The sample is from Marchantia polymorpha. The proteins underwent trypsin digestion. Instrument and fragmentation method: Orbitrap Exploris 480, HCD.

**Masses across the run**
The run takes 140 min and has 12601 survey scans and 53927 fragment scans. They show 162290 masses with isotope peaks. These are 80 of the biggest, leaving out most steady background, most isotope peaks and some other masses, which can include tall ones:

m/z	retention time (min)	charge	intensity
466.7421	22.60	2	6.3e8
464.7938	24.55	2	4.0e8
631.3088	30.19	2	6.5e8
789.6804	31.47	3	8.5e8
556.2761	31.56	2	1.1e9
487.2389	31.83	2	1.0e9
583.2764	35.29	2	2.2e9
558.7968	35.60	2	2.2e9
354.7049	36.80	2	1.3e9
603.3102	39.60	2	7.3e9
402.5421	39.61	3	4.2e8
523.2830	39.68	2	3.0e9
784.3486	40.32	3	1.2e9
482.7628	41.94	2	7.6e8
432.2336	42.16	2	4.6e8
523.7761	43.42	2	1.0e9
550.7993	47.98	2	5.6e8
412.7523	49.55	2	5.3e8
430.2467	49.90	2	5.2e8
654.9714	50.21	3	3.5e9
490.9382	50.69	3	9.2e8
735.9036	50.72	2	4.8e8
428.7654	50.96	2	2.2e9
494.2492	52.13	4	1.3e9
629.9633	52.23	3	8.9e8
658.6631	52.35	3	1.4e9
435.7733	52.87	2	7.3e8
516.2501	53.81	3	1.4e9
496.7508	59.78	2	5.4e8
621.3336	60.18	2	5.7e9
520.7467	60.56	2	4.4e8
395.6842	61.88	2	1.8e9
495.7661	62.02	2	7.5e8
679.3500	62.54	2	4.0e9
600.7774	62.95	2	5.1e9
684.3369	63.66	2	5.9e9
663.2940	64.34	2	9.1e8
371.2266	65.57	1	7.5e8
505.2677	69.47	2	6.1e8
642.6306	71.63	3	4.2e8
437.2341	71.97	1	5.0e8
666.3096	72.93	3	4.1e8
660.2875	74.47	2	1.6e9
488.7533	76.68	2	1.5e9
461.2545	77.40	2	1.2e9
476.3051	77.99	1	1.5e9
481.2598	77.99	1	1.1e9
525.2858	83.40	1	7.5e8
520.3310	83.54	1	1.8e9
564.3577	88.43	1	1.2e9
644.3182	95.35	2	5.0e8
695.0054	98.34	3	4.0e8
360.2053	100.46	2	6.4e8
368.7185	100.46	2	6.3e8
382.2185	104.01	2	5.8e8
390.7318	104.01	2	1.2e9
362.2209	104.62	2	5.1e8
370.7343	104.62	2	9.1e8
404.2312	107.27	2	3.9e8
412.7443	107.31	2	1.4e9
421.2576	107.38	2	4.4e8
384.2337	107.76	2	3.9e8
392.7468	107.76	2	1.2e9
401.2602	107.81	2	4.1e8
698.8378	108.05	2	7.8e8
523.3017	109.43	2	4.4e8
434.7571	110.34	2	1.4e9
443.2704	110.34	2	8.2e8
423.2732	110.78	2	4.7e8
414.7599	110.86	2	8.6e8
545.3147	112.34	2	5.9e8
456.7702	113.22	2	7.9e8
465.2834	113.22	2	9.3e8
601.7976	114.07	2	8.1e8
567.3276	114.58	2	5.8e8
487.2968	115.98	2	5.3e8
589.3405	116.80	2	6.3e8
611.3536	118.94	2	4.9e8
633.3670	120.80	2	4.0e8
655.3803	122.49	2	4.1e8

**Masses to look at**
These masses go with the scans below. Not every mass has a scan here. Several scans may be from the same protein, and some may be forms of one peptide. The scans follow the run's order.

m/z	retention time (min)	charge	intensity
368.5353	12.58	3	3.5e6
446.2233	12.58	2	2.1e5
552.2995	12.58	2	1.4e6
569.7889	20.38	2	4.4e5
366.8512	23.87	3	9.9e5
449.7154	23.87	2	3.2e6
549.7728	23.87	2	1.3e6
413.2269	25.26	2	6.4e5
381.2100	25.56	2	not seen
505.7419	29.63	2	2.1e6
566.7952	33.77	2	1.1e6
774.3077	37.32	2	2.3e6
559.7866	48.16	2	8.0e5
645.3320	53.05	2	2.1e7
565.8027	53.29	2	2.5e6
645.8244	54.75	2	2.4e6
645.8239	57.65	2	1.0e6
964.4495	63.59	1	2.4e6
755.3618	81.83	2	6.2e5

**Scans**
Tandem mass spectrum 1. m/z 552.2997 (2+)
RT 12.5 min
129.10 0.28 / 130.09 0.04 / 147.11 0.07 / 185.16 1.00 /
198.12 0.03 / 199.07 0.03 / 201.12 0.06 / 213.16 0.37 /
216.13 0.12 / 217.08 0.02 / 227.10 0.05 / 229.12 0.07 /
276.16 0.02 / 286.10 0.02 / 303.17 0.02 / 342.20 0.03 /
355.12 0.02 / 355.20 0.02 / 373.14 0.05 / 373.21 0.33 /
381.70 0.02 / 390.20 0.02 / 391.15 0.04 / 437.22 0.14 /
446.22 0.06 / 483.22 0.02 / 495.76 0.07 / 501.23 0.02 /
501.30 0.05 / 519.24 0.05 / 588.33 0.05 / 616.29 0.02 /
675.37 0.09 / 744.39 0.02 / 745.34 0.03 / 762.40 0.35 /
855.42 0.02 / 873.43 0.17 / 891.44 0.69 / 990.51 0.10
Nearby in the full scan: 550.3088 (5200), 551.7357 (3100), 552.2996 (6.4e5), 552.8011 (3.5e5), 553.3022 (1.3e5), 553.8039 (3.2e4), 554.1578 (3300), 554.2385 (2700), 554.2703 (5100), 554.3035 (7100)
What each peak is: 129.10: y1-18, 130.09: y1-17, 147.11: y1, 185.16: a2, 198.12: SK-18 internal, 199.07: ES-18 internal, 201.12: VE-28 internal, 213.16: b2, 216.13: SK internal, 217.08: ES internal, 227.10: PE internal, 229.12: VE internal, 276.16: y2, 303.17: SSK internal, 342.20: b3, 355.20: y3-18, 373.21: y3, 381.70: y7^2, 390.20: SSSK internal, 391.15: ESSS internal, 437.22: y8-18^2, 446.22: y8^2, 495.76: y9^2, 501.30: y4, 588.33: y5, 675.37: y6, 744.39: y7-18, 762.40: y7, 873.43: y8-18, 891.44: y8, 990.51: y9
What it could be:
- LVESSSKPEK | 0.99

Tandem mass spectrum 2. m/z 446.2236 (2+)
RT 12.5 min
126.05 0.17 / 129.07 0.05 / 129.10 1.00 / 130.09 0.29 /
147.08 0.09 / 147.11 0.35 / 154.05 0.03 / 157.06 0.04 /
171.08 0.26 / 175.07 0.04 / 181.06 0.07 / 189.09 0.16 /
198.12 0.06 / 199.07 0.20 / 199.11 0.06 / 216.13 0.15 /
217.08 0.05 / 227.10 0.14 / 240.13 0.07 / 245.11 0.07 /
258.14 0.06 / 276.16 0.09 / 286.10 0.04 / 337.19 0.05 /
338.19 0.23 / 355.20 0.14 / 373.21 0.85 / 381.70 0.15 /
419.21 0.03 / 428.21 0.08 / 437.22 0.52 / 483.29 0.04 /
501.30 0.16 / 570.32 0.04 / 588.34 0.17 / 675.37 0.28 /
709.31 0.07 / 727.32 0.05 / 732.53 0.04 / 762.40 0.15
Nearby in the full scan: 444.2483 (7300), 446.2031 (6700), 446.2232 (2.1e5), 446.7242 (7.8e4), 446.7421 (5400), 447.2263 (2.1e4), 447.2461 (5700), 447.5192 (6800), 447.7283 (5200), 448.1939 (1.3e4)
Against scan 1, this peptide measures about 212.15 Da lighter. The two peak together, so the shorter may have broken off the longer in the ion source. Shared peaks include scan 1's y1, y2, y3, y4, y5, y6, y7 and y7^2.
What each peak is: 129.10: y1-18, 130.09: y1-17, 147.08: SS-28 internal, 147.11: y1, 157.06: SS-18 internal, 175.07: SS internal, 189.09: a2, 198.12: SK-18 internal, 199.07: b2-18, 199.11: PE-28 internal, 216.13: SK internal, 217.08: b2, 227.10: PE internal, 258.14: y2-18, 276.16: y2, 286.10: b3-18, 338.19: y6^2, 355.20: y3-18, 373.21: y3, 381.70: y7^2, 437.22: precursor-18^2, 483.29: y4-18, 501.30: y4, 570.32: y5-18, 588.34: y5, 675.37: y6, 727.32: b7-18, 762.40: y7
What it could be:
- ESSSKPEK | 0.99

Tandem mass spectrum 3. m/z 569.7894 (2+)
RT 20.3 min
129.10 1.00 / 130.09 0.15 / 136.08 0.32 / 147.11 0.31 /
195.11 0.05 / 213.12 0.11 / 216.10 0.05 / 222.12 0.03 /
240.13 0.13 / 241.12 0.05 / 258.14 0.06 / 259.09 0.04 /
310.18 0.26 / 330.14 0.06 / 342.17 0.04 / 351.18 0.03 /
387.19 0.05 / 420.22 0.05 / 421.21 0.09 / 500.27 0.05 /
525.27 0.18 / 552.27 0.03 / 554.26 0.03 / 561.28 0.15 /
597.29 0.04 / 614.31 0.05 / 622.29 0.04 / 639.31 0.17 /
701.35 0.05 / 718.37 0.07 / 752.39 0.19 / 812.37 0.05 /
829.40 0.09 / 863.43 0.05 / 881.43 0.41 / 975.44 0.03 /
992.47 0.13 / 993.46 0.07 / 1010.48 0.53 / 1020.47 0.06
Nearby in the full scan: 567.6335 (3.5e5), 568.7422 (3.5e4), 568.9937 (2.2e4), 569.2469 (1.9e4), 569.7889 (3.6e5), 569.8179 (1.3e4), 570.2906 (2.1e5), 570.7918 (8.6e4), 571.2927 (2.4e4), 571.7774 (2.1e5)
What each peak is: 129.10: y1-18, 130.09: y1-17, 136.08: imm(Y), 147.11: y1, 216.10: SQ internal, 240.13: b2-18, 241.12: b2-17, 258.14: b2, 259.09: EE internal, 310.18: y2, 330.14: NSQ internal, 342.17: b6-18^2, 351.18: b6^2, 387.19: b3, 420.22: y3-18, 421.21: y3-17, 500.27: b4, 525.27: y4, 561.28: precursor-17^2, 597.29: b5-17, 614.31: b5, 622.29: y5-17, 639.31: y5, 701.35: b6, 752.39: y6, 812.37: b7-17, 829.40: b7, 863.43: y7-18, 881.43: y7, 975.44: b8-17, 992.47: b8, 993.46: y8-17, 1010.48: y8
What it could be:
- KEELNSQYK | 0.99

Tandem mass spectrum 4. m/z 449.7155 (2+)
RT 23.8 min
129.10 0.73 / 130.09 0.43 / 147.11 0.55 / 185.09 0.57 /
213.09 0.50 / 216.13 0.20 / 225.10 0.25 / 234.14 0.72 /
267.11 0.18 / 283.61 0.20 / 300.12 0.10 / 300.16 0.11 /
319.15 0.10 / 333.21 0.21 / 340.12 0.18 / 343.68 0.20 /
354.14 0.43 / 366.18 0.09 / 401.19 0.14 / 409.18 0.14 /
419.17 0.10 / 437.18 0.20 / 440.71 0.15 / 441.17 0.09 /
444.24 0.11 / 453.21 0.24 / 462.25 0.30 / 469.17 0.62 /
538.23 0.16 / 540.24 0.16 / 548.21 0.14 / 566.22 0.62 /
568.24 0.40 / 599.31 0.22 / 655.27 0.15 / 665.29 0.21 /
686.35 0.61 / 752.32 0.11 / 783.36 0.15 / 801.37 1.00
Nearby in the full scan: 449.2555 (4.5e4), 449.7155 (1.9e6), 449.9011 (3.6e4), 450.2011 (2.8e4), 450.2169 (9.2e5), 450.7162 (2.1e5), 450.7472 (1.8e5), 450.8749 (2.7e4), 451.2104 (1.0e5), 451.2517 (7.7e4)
What each peak is: 129.10: y1-18, 130.09: y1-17, 147.11: y1, 185.09: a2, 213.09: b2, 216.13: y2-18, 225.10: SH internal, 234.14: y2, 267.11: HE internal, 283.61: b5^2, 300.12: b3, 300.16: y5^2, 333.21: y3, 340.12: DSH internal, 343.68: y6^2, 354.14: SHE internal, 366.18: HEV internal, 401.19: y7^2, 409.18: a4, 419.17: b4-18, 437.18: b4, 440.71: precursor-18^2, 444.24: y4-18, 453.21: SHEV internal, 462.25: y4, 469.17: DSHE internal, 538.23: a5, 548.21: b5-18, 566.22: b5, 599.31: y5, 665.29: b6, 686.35: y6, 752.32: b7, 783.36: y7-18, 801.37: y7
What it could be:
- PDSHEVSK | 0.99

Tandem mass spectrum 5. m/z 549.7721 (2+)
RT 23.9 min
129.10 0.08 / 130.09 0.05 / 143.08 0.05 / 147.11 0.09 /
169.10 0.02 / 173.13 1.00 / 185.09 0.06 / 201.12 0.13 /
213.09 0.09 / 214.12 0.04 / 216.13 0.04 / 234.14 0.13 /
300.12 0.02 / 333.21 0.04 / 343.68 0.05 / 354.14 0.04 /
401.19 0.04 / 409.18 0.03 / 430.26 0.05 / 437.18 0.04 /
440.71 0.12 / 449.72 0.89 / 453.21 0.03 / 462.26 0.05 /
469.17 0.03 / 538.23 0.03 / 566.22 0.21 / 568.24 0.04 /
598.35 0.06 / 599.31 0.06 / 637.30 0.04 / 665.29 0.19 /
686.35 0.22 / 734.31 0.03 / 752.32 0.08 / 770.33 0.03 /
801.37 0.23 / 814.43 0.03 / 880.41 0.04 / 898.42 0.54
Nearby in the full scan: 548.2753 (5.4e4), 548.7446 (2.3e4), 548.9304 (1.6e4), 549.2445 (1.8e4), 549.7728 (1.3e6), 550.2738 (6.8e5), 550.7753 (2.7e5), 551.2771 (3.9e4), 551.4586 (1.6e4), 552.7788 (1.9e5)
Compared with scan 4, this peptide measures about 200.11 Da heavier. The two peak together, so the shorter may have broken off the longer in the ion source. Shared peaks include scan 4's y2, y3, y4, y5, y6, y6^2, y7 and y7^2. Moved by the same mass: that scan's b4 to 637.30 (b6 here).
What each peak is: 129.10: y1-18, 130.09: y1-17, 147.11: y1, 173.13: a2, 185.09: PD-28 internal, 201.12: b2, 213.09: PD internal, 216.13: y2-18, 234.14: y2, 300.12: PDS internal, 333.21: y3, 343.68: y6^2, 354.14: SHE internal, 401.19: y7^2, 437.18: PDSH internal, 440.71: y8-18^2, 449.72: y8^2, 453.21: SHEV internal, 462.26: y4, 469.17: DSHE internal, 566.22: PDSHE internal, 599.31: y5, 637.30: b6, 665.29: PDSHEV internal, 686.35: y6, 801.37: y7, 880.41: y8-18, 898.42: y8
What it could be:
- SLPDSHEVSK | 0.99

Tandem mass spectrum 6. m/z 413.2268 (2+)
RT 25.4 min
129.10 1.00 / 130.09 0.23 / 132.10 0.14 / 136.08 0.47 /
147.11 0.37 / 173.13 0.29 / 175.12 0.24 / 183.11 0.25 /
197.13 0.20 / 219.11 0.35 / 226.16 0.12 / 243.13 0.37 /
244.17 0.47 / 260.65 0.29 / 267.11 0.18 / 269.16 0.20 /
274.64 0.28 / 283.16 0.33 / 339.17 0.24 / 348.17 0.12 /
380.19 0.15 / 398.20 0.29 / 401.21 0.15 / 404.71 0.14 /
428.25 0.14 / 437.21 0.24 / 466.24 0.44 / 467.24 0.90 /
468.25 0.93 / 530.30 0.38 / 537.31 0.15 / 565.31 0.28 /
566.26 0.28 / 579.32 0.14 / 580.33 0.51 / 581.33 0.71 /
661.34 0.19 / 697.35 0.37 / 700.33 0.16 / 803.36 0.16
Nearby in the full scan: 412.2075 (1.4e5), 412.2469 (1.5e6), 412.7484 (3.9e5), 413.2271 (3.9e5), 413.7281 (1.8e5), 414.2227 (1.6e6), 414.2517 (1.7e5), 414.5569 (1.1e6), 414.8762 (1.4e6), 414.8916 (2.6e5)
What each peak is: 132.10: y1, 243.13: y2-18, 274.64: b5-17^2, 283.16: b5^2, 339.17: b6-17^2, 380.19: y3-18, 398.20: y3, 404.71: precursor-17^2, 428.25: b4, 437.21: GEIH internal, 537.31: a5, 565.31: b5, 697.35: y6
What it could be:
- KGEIHEL | 0.95

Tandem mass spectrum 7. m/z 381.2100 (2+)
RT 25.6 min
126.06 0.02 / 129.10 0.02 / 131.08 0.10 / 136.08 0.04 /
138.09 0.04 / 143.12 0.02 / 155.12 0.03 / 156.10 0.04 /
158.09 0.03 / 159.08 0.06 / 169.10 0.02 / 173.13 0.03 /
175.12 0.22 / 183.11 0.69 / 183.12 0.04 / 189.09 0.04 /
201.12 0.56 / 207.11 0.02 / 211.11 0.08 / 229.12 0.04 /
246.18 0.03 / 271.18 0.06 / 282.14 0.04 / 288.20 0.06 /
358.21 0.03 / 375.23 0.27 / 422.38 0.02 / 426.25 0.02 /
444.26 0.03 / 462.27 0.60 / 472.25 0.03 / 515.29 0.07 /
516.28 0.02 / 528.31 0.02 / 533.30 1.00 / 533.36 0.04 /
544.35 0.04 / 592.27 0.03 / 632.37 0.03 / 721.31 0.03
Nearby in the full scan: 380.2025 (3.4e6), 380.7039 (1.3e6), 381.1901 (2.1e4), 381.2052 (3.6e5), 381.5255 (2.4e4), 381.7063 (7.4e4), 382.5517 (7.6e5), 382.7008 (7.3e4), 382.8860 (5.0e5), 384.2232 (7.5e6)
What each peak is: 131.08: AS-28 internal, 158.09: y1-17, 159.08: AS internal, 175.12: y1, 201.12: a2, 211.11: b2-18, 229.12: b2, 271.18: y2-17, 282.14: b3-18, 288.20: y2, 358.21: y3-17, 375.23: y3, 444.26: y4-18, 462.27: y4, 515.29: y5-18, 516.28: y5-17, 533.30: y5, 632.37: y6
What it could be:
- EVASSLR | 0.98

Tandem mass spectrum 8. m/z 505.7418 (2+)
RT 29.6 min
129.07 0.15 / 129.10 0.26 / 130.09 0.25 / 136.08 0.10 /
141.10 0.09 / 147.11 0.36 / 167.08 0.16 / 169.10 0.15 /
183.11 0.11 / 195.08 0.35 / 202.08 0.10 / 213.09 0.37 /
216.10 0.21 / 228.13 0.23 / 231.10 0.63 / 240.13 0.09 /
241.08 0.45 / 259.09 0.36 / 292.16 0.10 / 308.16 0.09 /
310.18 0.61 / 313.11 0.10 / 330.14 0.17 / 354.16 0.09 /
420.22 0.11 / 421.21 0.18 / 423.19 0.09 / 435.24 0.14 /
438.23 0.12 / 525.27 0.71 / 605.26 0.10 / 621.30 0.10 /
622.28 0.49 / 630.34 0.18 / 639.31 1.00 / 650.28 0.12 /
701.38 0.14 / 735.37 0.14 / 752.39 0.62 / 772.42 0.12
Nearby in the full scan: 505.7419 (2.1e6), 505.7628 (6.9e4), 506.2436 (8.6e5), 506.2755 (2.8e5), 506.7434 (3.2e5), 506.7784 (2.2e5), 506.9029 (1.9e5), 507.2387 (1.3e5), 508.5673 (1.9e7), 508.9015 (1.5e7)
Against scan 3, this peptide measures about 128.10 Da lighter. The peaks in common include scan 3's y1, y2, y4, y5 and y6. Shifted by that mass: that scan's b3 to 259.09 (b2 here).
What each peak is: 129.10: y1-18, 130.09: y1-17, 136.08: imm(Y), 147.11: y1, 202.08: NS internal, 216.10: SQ internal, 228.13: LN internal, 231.10: a2, 241.08: b2-18, 259.09: b2, 292.16: y2-18, 310.18: y2, 330.14: NSQ internal, 354.16: b3-18, 420.22: y3-18, 421.21: y3-17, 438.23: y3, 525.27: y4, 621.30: y5-18, 622.28: y5-17, 639.31: y5, 735.37: y6-17, 752.39: y6
What it could be:
- EELNSQYK | 0.99

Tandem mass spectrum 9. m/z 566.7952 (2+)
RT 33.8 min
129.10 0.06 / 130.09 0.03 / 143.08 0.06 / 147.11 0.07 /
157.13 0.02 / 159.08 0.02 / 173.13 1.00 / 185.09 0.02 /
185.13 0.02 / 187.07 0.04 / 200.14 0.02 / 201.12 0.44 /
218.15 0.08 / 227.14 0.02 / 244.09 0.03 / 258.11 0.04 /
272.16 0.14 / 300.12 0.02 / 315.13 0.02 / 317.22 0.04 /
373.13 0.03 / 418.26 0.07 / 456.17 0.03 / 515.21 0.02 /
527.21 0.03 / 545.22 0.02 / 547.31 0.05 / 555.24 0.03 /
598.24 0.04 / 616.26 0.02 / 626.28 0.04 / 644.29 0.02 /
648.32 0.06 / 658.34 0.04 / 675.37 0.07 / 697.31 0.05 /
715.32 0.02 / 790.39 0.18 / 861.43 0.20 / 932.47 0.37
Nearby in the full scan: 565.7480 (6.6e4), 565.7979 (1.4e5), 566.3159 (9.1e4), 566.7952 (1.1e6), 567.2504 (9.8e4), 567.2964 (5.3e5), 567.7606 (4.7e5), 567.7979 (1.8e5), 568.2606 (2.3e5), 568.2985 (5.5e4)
What each peak is: 129.10: y1-18, 130.09: y1-17, 143.08: AA internal, 147.11: y1, 157.13: LA-28 internal, 159.08: AD-28 internal, 173.13: a2, 185.13: LA internal, 187.07: AD internal, 200.14: y2-18, 201.12: b2, 218.15: y2, 244.09: DQ internal, 258.11: QE internal, 272.16: b3, 315.13: ADQ internal, 317.22: y3, 373.13: DQE internal, 418.26: y4, 547.31: y5, 658.34: y6-17, 675.37: y6, 697.31: b7-18, 715.32: b7, 790.39: y7, 861.43: y8, 932.47: y9
What it could be:
- SLAADQETVAK | 0.99

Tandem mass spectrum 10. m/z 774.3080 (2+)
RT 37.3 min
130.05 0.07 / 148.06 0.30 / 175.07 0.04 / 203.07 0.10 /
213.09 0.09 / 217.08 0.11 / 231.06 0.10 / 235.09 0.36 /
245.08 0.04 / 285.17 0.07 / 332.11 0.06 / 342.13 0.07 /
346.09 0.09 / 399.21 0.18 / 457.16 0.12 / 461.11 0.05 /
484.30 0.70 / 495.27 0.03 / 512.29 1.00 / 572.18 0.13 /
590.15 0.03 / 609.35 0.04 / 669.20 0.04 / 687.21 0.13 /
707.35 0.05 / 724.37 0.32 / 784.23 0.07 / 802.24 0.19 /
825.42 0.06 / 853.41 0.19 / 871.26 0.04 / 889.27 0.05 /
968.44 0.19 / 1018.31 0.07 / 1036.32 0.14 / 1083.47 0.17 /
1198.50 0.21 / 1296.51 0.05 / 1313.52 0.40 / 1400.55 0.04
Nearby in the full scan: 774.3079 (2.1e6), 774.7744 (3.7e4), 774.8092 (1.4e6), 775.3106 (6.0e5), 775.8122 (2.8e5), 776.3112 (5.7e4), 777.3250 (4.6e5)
What each peak is: 130.05: y1-18, 148.06: y1, 175.07: DS-28 internal, 203.07: DS internal, 213.09: PD internal, 217.08: y2-18, 231.06: DD internal, 235.09: y2, 245.08: DE internal, 285.17: b2, 332.11: y3-18, 342.13: PDE internal, 346.09: DDD internal, 399.21: b3, 457.16: PDED internal, 461.11: DDDD internal, 484.30: a4, 495.27: b4-17, 512.29: b4, 572.18: PDEDD internal, 609.35: b5, 687.21: PDEDDD internal, 707.35: b6-17, 724.37: b6, 825.42: a7, 853.41: b7, 968.44: b8, 1018.31: y9-18, 1036.32: y9, 1083.47: b9, 1198.50: b10, 1296.51: b11-17, 1313.52: b11, 1400.55: b12
What it could be:
- RQNLPDEDDDDSE | 0.99

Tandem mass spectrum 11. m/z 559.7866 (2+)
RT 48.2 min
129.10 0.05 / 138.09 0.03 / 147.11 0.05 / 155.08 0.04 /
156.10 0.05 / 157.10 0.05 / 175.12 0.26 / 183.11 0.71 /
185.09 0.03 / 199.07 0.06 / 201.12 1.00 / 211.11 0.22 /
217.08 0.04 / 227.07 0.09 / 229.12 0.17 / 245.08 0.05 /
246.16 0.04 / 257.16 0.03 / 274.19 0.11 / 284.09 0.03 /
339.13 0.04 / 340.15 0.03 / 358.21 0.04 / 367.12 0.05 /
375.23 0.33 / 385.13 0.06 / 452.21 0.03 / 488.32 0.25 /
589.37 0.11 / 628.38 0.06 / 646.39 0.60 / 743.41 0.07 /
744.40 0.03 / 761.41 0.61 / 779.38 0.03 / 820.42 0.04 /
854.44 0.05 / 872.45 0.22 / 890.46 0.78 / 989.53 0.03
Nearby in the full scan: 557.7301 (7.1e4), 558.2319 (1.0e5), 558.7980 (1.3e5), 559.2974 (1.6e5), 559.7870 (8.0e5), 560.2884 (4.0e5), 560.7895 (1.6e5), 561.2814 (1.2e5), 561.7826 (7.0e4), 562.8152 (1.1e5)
What each peak is: 175.12: y1, 201.12: a2, 211.11: b2-18, 217.08: ED-28 internal, 227.07: ED-18 internal, 229.12: b2, 245.08: ED internal, 257.16: y2-17, 274.19: y2, 340.15: b3-18, 358.21: y3-17, 375.23: y3, 488.32: y4, 589.37: y5, 628.38: y6-18, 646.39: y6, 743.41: y7-18, 761.41: y7, 872.45: y8-18, 890.46: y8, 989.53: y9
What it could be:
- EVEDGTLTVR | 0.99

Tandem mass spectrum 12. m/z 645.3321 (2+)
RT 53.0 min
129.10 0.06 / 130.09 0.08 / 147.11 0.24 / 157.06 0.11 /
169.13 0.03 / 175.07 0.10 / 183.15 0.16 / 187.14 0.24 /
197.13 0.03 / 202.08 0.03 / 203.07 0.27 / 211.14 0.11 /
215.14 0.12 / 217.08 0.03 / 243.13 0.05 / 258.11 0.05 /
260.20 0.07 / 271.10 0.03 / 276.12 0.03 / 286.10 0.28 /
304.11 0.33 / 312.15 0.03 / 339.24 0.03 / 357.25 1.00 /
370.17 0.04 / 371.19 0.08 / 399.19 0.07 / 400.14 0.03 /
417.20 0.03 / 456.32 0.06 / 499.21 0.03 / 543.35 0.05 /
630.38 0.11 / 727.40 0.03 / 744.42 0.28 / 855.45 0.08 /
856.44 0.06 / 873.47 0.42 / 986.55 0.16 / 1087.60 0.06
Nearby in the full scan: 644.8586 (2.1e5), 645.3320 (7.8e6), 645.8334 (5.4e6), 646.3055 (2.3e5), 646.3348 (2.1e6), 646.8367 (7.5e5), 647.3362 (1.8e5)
What each peak is: 129.10: y1-18, 130.09: y1-17, 147.11: y1, 169.13: VP-28 internal, 175.07: a2, 183.15: PI-28 internal, 187.14: TL-28 internal, 197.13: VP internal, 202.08: NS internal, 203.07: b2, 211.14: PI internal, 215.14: TL internal, 217.08: DT internal, 243.13: LE internal, 260.20: y2, 276.12: a3, 286.10: b3-18, 304.11: b3, 339.24: y3-18, 357.25: y3, 371.19: SSVP internal, 399.19: b4-18, 417.20: b4, 456.32: y4, 543.35: y5, 630.38: y6, 727.40: y7-17, 744.42: y7, 855.45: y8-18, 856.44: y8-17, 873.47: y8, 986.55: y9, 1087.60: y10
What it could be:
- SDTLENSSVPIK | 0.99

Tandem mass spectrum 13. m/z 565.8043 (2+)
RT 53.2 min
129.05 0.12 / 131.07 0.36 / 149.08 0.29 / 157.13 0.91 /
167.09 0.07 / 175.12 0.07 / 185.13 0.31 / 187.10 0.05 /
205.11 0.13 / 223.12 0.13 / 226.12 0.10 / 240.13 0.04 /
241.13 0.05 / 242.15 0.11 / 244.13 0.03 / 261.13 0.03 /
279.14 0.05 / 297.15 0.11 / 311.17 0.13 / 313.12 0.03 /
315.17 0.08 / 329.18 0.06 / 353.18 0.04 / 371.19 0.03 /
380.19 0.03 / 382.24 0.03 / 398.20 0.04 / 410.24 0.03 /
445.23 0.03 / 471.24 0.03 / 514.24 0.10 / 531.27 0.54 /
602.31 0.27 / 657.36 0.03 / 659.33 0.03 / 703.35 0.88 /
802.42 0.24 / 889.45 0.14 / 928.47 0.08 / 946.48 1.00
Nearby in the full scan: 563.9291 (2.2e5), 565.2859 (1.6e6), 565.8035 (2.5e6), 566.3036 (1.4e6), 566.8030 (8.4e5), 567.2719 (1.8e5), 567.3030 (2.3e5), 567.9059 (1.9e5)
What each peak is: 157.13: a2, 175.12: y1, 185.13: b2, 226.12: GSV-18 internal, 242.15: b3, 244.13: GSV internal, 311.17: b4-18, 329.18: b4, 410.24: b5-18, 514.24: y5-17, 531.27: y5, 602.31: y6, 703.35: y7, 802.42: y8, 889.45: y9, 928.47: y10-18, 946.48: y10
What it could be:
- AIGSVTAPMAGR | 0.99

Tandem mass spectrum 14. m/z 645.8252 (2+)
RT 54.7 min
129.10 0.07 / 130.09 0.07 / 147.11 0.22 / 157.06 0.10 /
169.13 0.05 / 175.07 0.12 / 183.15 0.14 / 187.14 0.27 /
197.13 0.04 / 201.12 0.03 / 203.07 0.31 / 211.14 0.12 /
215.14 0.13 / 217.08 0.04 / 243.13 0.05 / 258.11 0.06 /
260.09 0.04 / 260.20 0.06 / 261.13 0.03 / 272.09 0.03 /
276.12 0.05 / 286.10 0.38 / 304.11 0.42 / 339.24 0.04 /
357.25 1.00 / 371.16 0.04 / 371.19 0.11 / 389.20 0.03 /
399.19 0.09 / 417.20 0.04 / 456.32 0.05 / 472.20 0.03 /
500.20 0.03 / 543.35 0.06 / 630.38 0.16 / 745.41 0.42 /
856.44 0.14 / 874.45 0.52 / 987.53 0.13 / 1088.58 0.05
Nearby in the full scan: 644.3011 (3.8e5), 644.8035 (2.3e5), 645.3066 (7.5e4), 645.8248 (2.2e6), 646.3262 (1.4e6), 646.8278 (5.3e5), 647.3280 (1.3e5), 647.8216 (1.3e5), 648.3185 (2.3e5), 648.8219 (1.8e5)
Relative to scan 12, this peptide measures about 0.99 Da heavier. Shared peaks include that scan's b3, b4, y1, y2, y3, y4, y5 and y6. Shifted by that mass: scan 12's y7 to 745.41, y8 to 874.45, y9 to 987.53, y10 to 1088.58.
What each peak is: 129.10: y1-18, 130.09: y1-17, 147.11: y1, 169.13: VP-28 internal, 175.07: a2, 183.15: PI-28 internal, 187.14: TL-28 internal, 197.13: VP internal, 203.07: b2, 211.14: PI internal, 215.14: TL internal, 217.08: DT internal, 243.13: LE internal, 260.20: y2, 276.12: a3, 286.10: b3-18, 304.11: b3, 339.24: y3-18, 357.25: y3, 371.19: SSVP internal, 389.20: a4, 399.19: b4-18, 417.20: b4, 456.32: y4, 543.35: y5, 630.38: y6, 745.41: y7, 856.44: y8-18, 874.45: y8, 987.53: y9, 1088.58: y10
What it could be:
- SDTLEN(deam)SSVPIK | 0.99

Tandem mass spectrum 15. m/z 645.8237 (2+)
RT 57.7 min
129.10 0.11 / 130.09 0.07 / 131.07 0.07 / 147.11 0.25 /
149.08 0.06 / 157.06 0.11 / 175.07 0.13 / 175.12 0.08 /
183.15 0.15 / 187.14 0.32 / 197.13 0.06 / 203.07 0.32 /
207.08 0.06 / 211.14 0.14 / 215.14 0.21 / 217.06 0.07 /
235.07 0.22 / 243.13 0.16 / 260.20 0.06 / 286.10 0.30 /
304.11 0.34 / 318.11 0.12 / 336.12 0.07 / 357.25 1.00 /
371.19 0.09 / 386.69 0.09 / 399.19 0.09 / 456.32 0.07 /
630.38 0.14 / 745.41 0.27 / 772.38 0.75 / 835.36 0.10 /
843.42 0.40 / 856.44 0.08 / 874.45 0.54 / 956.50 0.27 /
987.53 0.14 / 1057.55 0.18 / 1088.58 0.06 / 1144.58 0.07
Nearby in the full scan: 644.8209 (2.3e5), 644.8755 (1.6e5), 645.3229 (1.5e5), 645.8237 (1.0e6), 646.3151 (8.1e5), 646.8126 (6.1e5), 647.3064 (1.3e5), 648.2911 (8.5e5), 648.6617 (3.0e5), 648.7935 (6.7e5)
The same precursor as scan 14, but 3 min later. The peaks in common include that scan's y2, y3, y4, y6, y7, y8, y9 and y10.
What each peak is: 129.10: y1-18, 130.09: y1-17, 147.11: y1, 175.07: a2, 183.15: PI-28 internal, 187.14: TL-28 internal, 197.13: VP internal, 203.07: b2, 211.14: PI internal, 215.14: TL internal, 243.13: LE internal, 260.20: y2, 286.10: b3-18, 304.11: b3, 357.25: y3, 371.19: SSVP internal, 399.19: b4-18, 456.32: y4, 630.38: y6, 745.41: y7, 856.44: y8-18, 874.45: y8, 987.53: y9, 1088.58: y10
What it could be:
- SDTLEN(deam)SSVPIK | 0.99

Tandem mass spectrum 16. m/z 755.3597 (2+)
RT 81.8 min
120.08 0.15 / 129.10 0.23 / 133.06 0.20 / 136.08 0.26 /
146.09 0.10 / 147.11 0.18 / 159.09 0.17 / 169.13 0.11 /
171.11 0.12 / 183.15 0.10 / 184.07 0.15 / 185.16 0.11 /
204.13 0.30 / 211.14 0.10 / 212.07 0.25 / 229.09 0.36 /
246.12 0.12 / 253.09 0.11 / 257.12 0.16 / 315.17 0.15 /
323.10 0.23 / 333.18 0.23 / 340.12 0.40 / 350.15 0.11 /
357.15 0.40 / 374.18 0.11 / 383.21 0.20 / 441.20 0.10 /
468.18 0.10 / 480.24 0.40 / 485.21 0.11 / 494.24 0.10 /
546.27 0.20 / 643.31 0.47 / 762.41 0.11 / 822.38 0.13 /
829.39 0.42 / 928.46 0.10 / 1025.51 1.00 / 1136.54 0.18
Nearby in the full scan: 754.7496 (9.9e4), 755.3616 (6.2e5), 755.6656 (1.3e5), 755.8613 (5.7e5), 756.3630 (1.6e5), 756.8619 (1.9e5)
What each peak is: 120.08: imm(F), 129.10: y1-18, 136.08: imm(Y), 147.11: y1, 159.09: imm(W), 204.13: y2, 212.07: b2-17, 229.09: b2, 257.12: QQ internal, 315.17: y3-18, 333.18: y3, 340.12: b3-17, 350.15: WY internal, 357.15: b3, 383.21: PVW internal, 468.18: b4-17, 480.24: y4, 485.21: b4, 546.27: PVWY internal, 643.31: y5, 822.38: PVWYFE internal, 829.39: y6, 928.46: y7, 1025.51: y8, 1136.54: y9-17
What it could be:
- NNQQPVWYFEGK | 0.99

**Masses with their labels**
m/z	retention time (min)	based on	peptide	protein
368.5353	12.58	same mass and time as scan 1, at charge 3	LVESSSKPEK	Uncharacterized protein (A0A176W3N4)
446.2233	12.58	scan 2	ESSSKPEK	Uncharacterized protein (A0A176W3N4)
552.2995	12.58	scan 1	LVESSSKPEK	Uncharacterized protein (A0A176W3N4)
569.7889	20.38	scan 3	KEELNSQYK	Beta-adaptin-like protein (A0A176WKW5)
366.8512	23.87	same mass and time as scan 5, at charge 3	SLPDSHEVSK	Beta-adaptin-like protein (A0A176WKW5)
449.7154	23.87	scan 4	PDSHEVSK	Beta-adaptin-like protein (A0A176WKW5)
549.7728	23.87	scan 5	SLPDSHEVSK	Beta-adaptin-like protein (A0A176WKW5)
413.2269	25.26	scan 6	KGEIHEL	Beta-adaptin-like protein (A0A176WKW5)
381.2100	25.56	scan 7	EVASSLR	Uncharacterized protein (A0A176W3N4)
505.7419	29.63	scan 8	EELNSQYK	Beta-adaptin-like protein (A0A176WKW5)
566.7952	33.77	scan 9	SLAADQETVAK	threonine--tRNA ligase (A0A176VFV9)
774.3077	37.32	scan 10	RQNLPDEDDDDSE	Methylcrotonoyl-CoA carboxylase subunit alpha, mitochondrial (A0A176W0T2)
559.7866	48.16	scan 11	EVEDGTLTVR	threonine--tRNA ligase (A0A176VFV9)
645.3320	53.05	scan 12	SDTLENSSVPIK	Methylcrotonoyl-CoA carboxylase subunit alpha, mitochondrial (A0A176W0T2)
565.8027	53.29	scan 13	AIGSVTAPMAGR	Methylcrotonoyl-CoA carboxylase subunit alpha, mitochondrial (A0A176W0T2)
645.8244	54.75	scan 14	SDTLEN(deam)SSVPIK	Methylcrotonoyl-CoA carboxylase subunit alpha, mitochondrial (A0A176W0T2)
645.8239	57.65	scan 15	SDTLEN(deam)SSVPIK	Methylcrotonoyl-CoA carboxylase subunit alpha, mitochondrial (A0A176W0T2)
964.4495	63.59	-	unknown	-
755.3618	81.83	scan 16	NNQQPVWYFEGK	Beta-adaptin-like protein (A0A176WKW5)

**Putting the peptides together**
- Scans 1, 2 and 7: 3 peptides of Uncharacterized protein (AXG93_4278s1040, A0A176W3N4). These scans cover residues 967-976 and 989-995 of its 1004 residues.
- Scans 3, 4, 5, 6, 8 and 16: 6 peptides of Beta-adaptin-like protein (AXG93_1200s1350, A0A176WKW5). These scans cover residues 14-29, 785-796 and 820-829 of its 916 residues.
- Scans 9 and 11: 2 peptides of threonine--tRNA ligase (AXG93_313s1010, A0A176VFV9). These scans cover residues 128-138 and 724-733 of its 762 residues.
- Scans 10, 12, 13, 14 and 15: 3 peptides of Methylcrotonoyl-CoA carboxylase subunit alpha, mitochondrial (AXG93_3437s1140, A0A176W0T2). These scans cover residues 604-615, 718-729 and 791-803 of its 803 residues.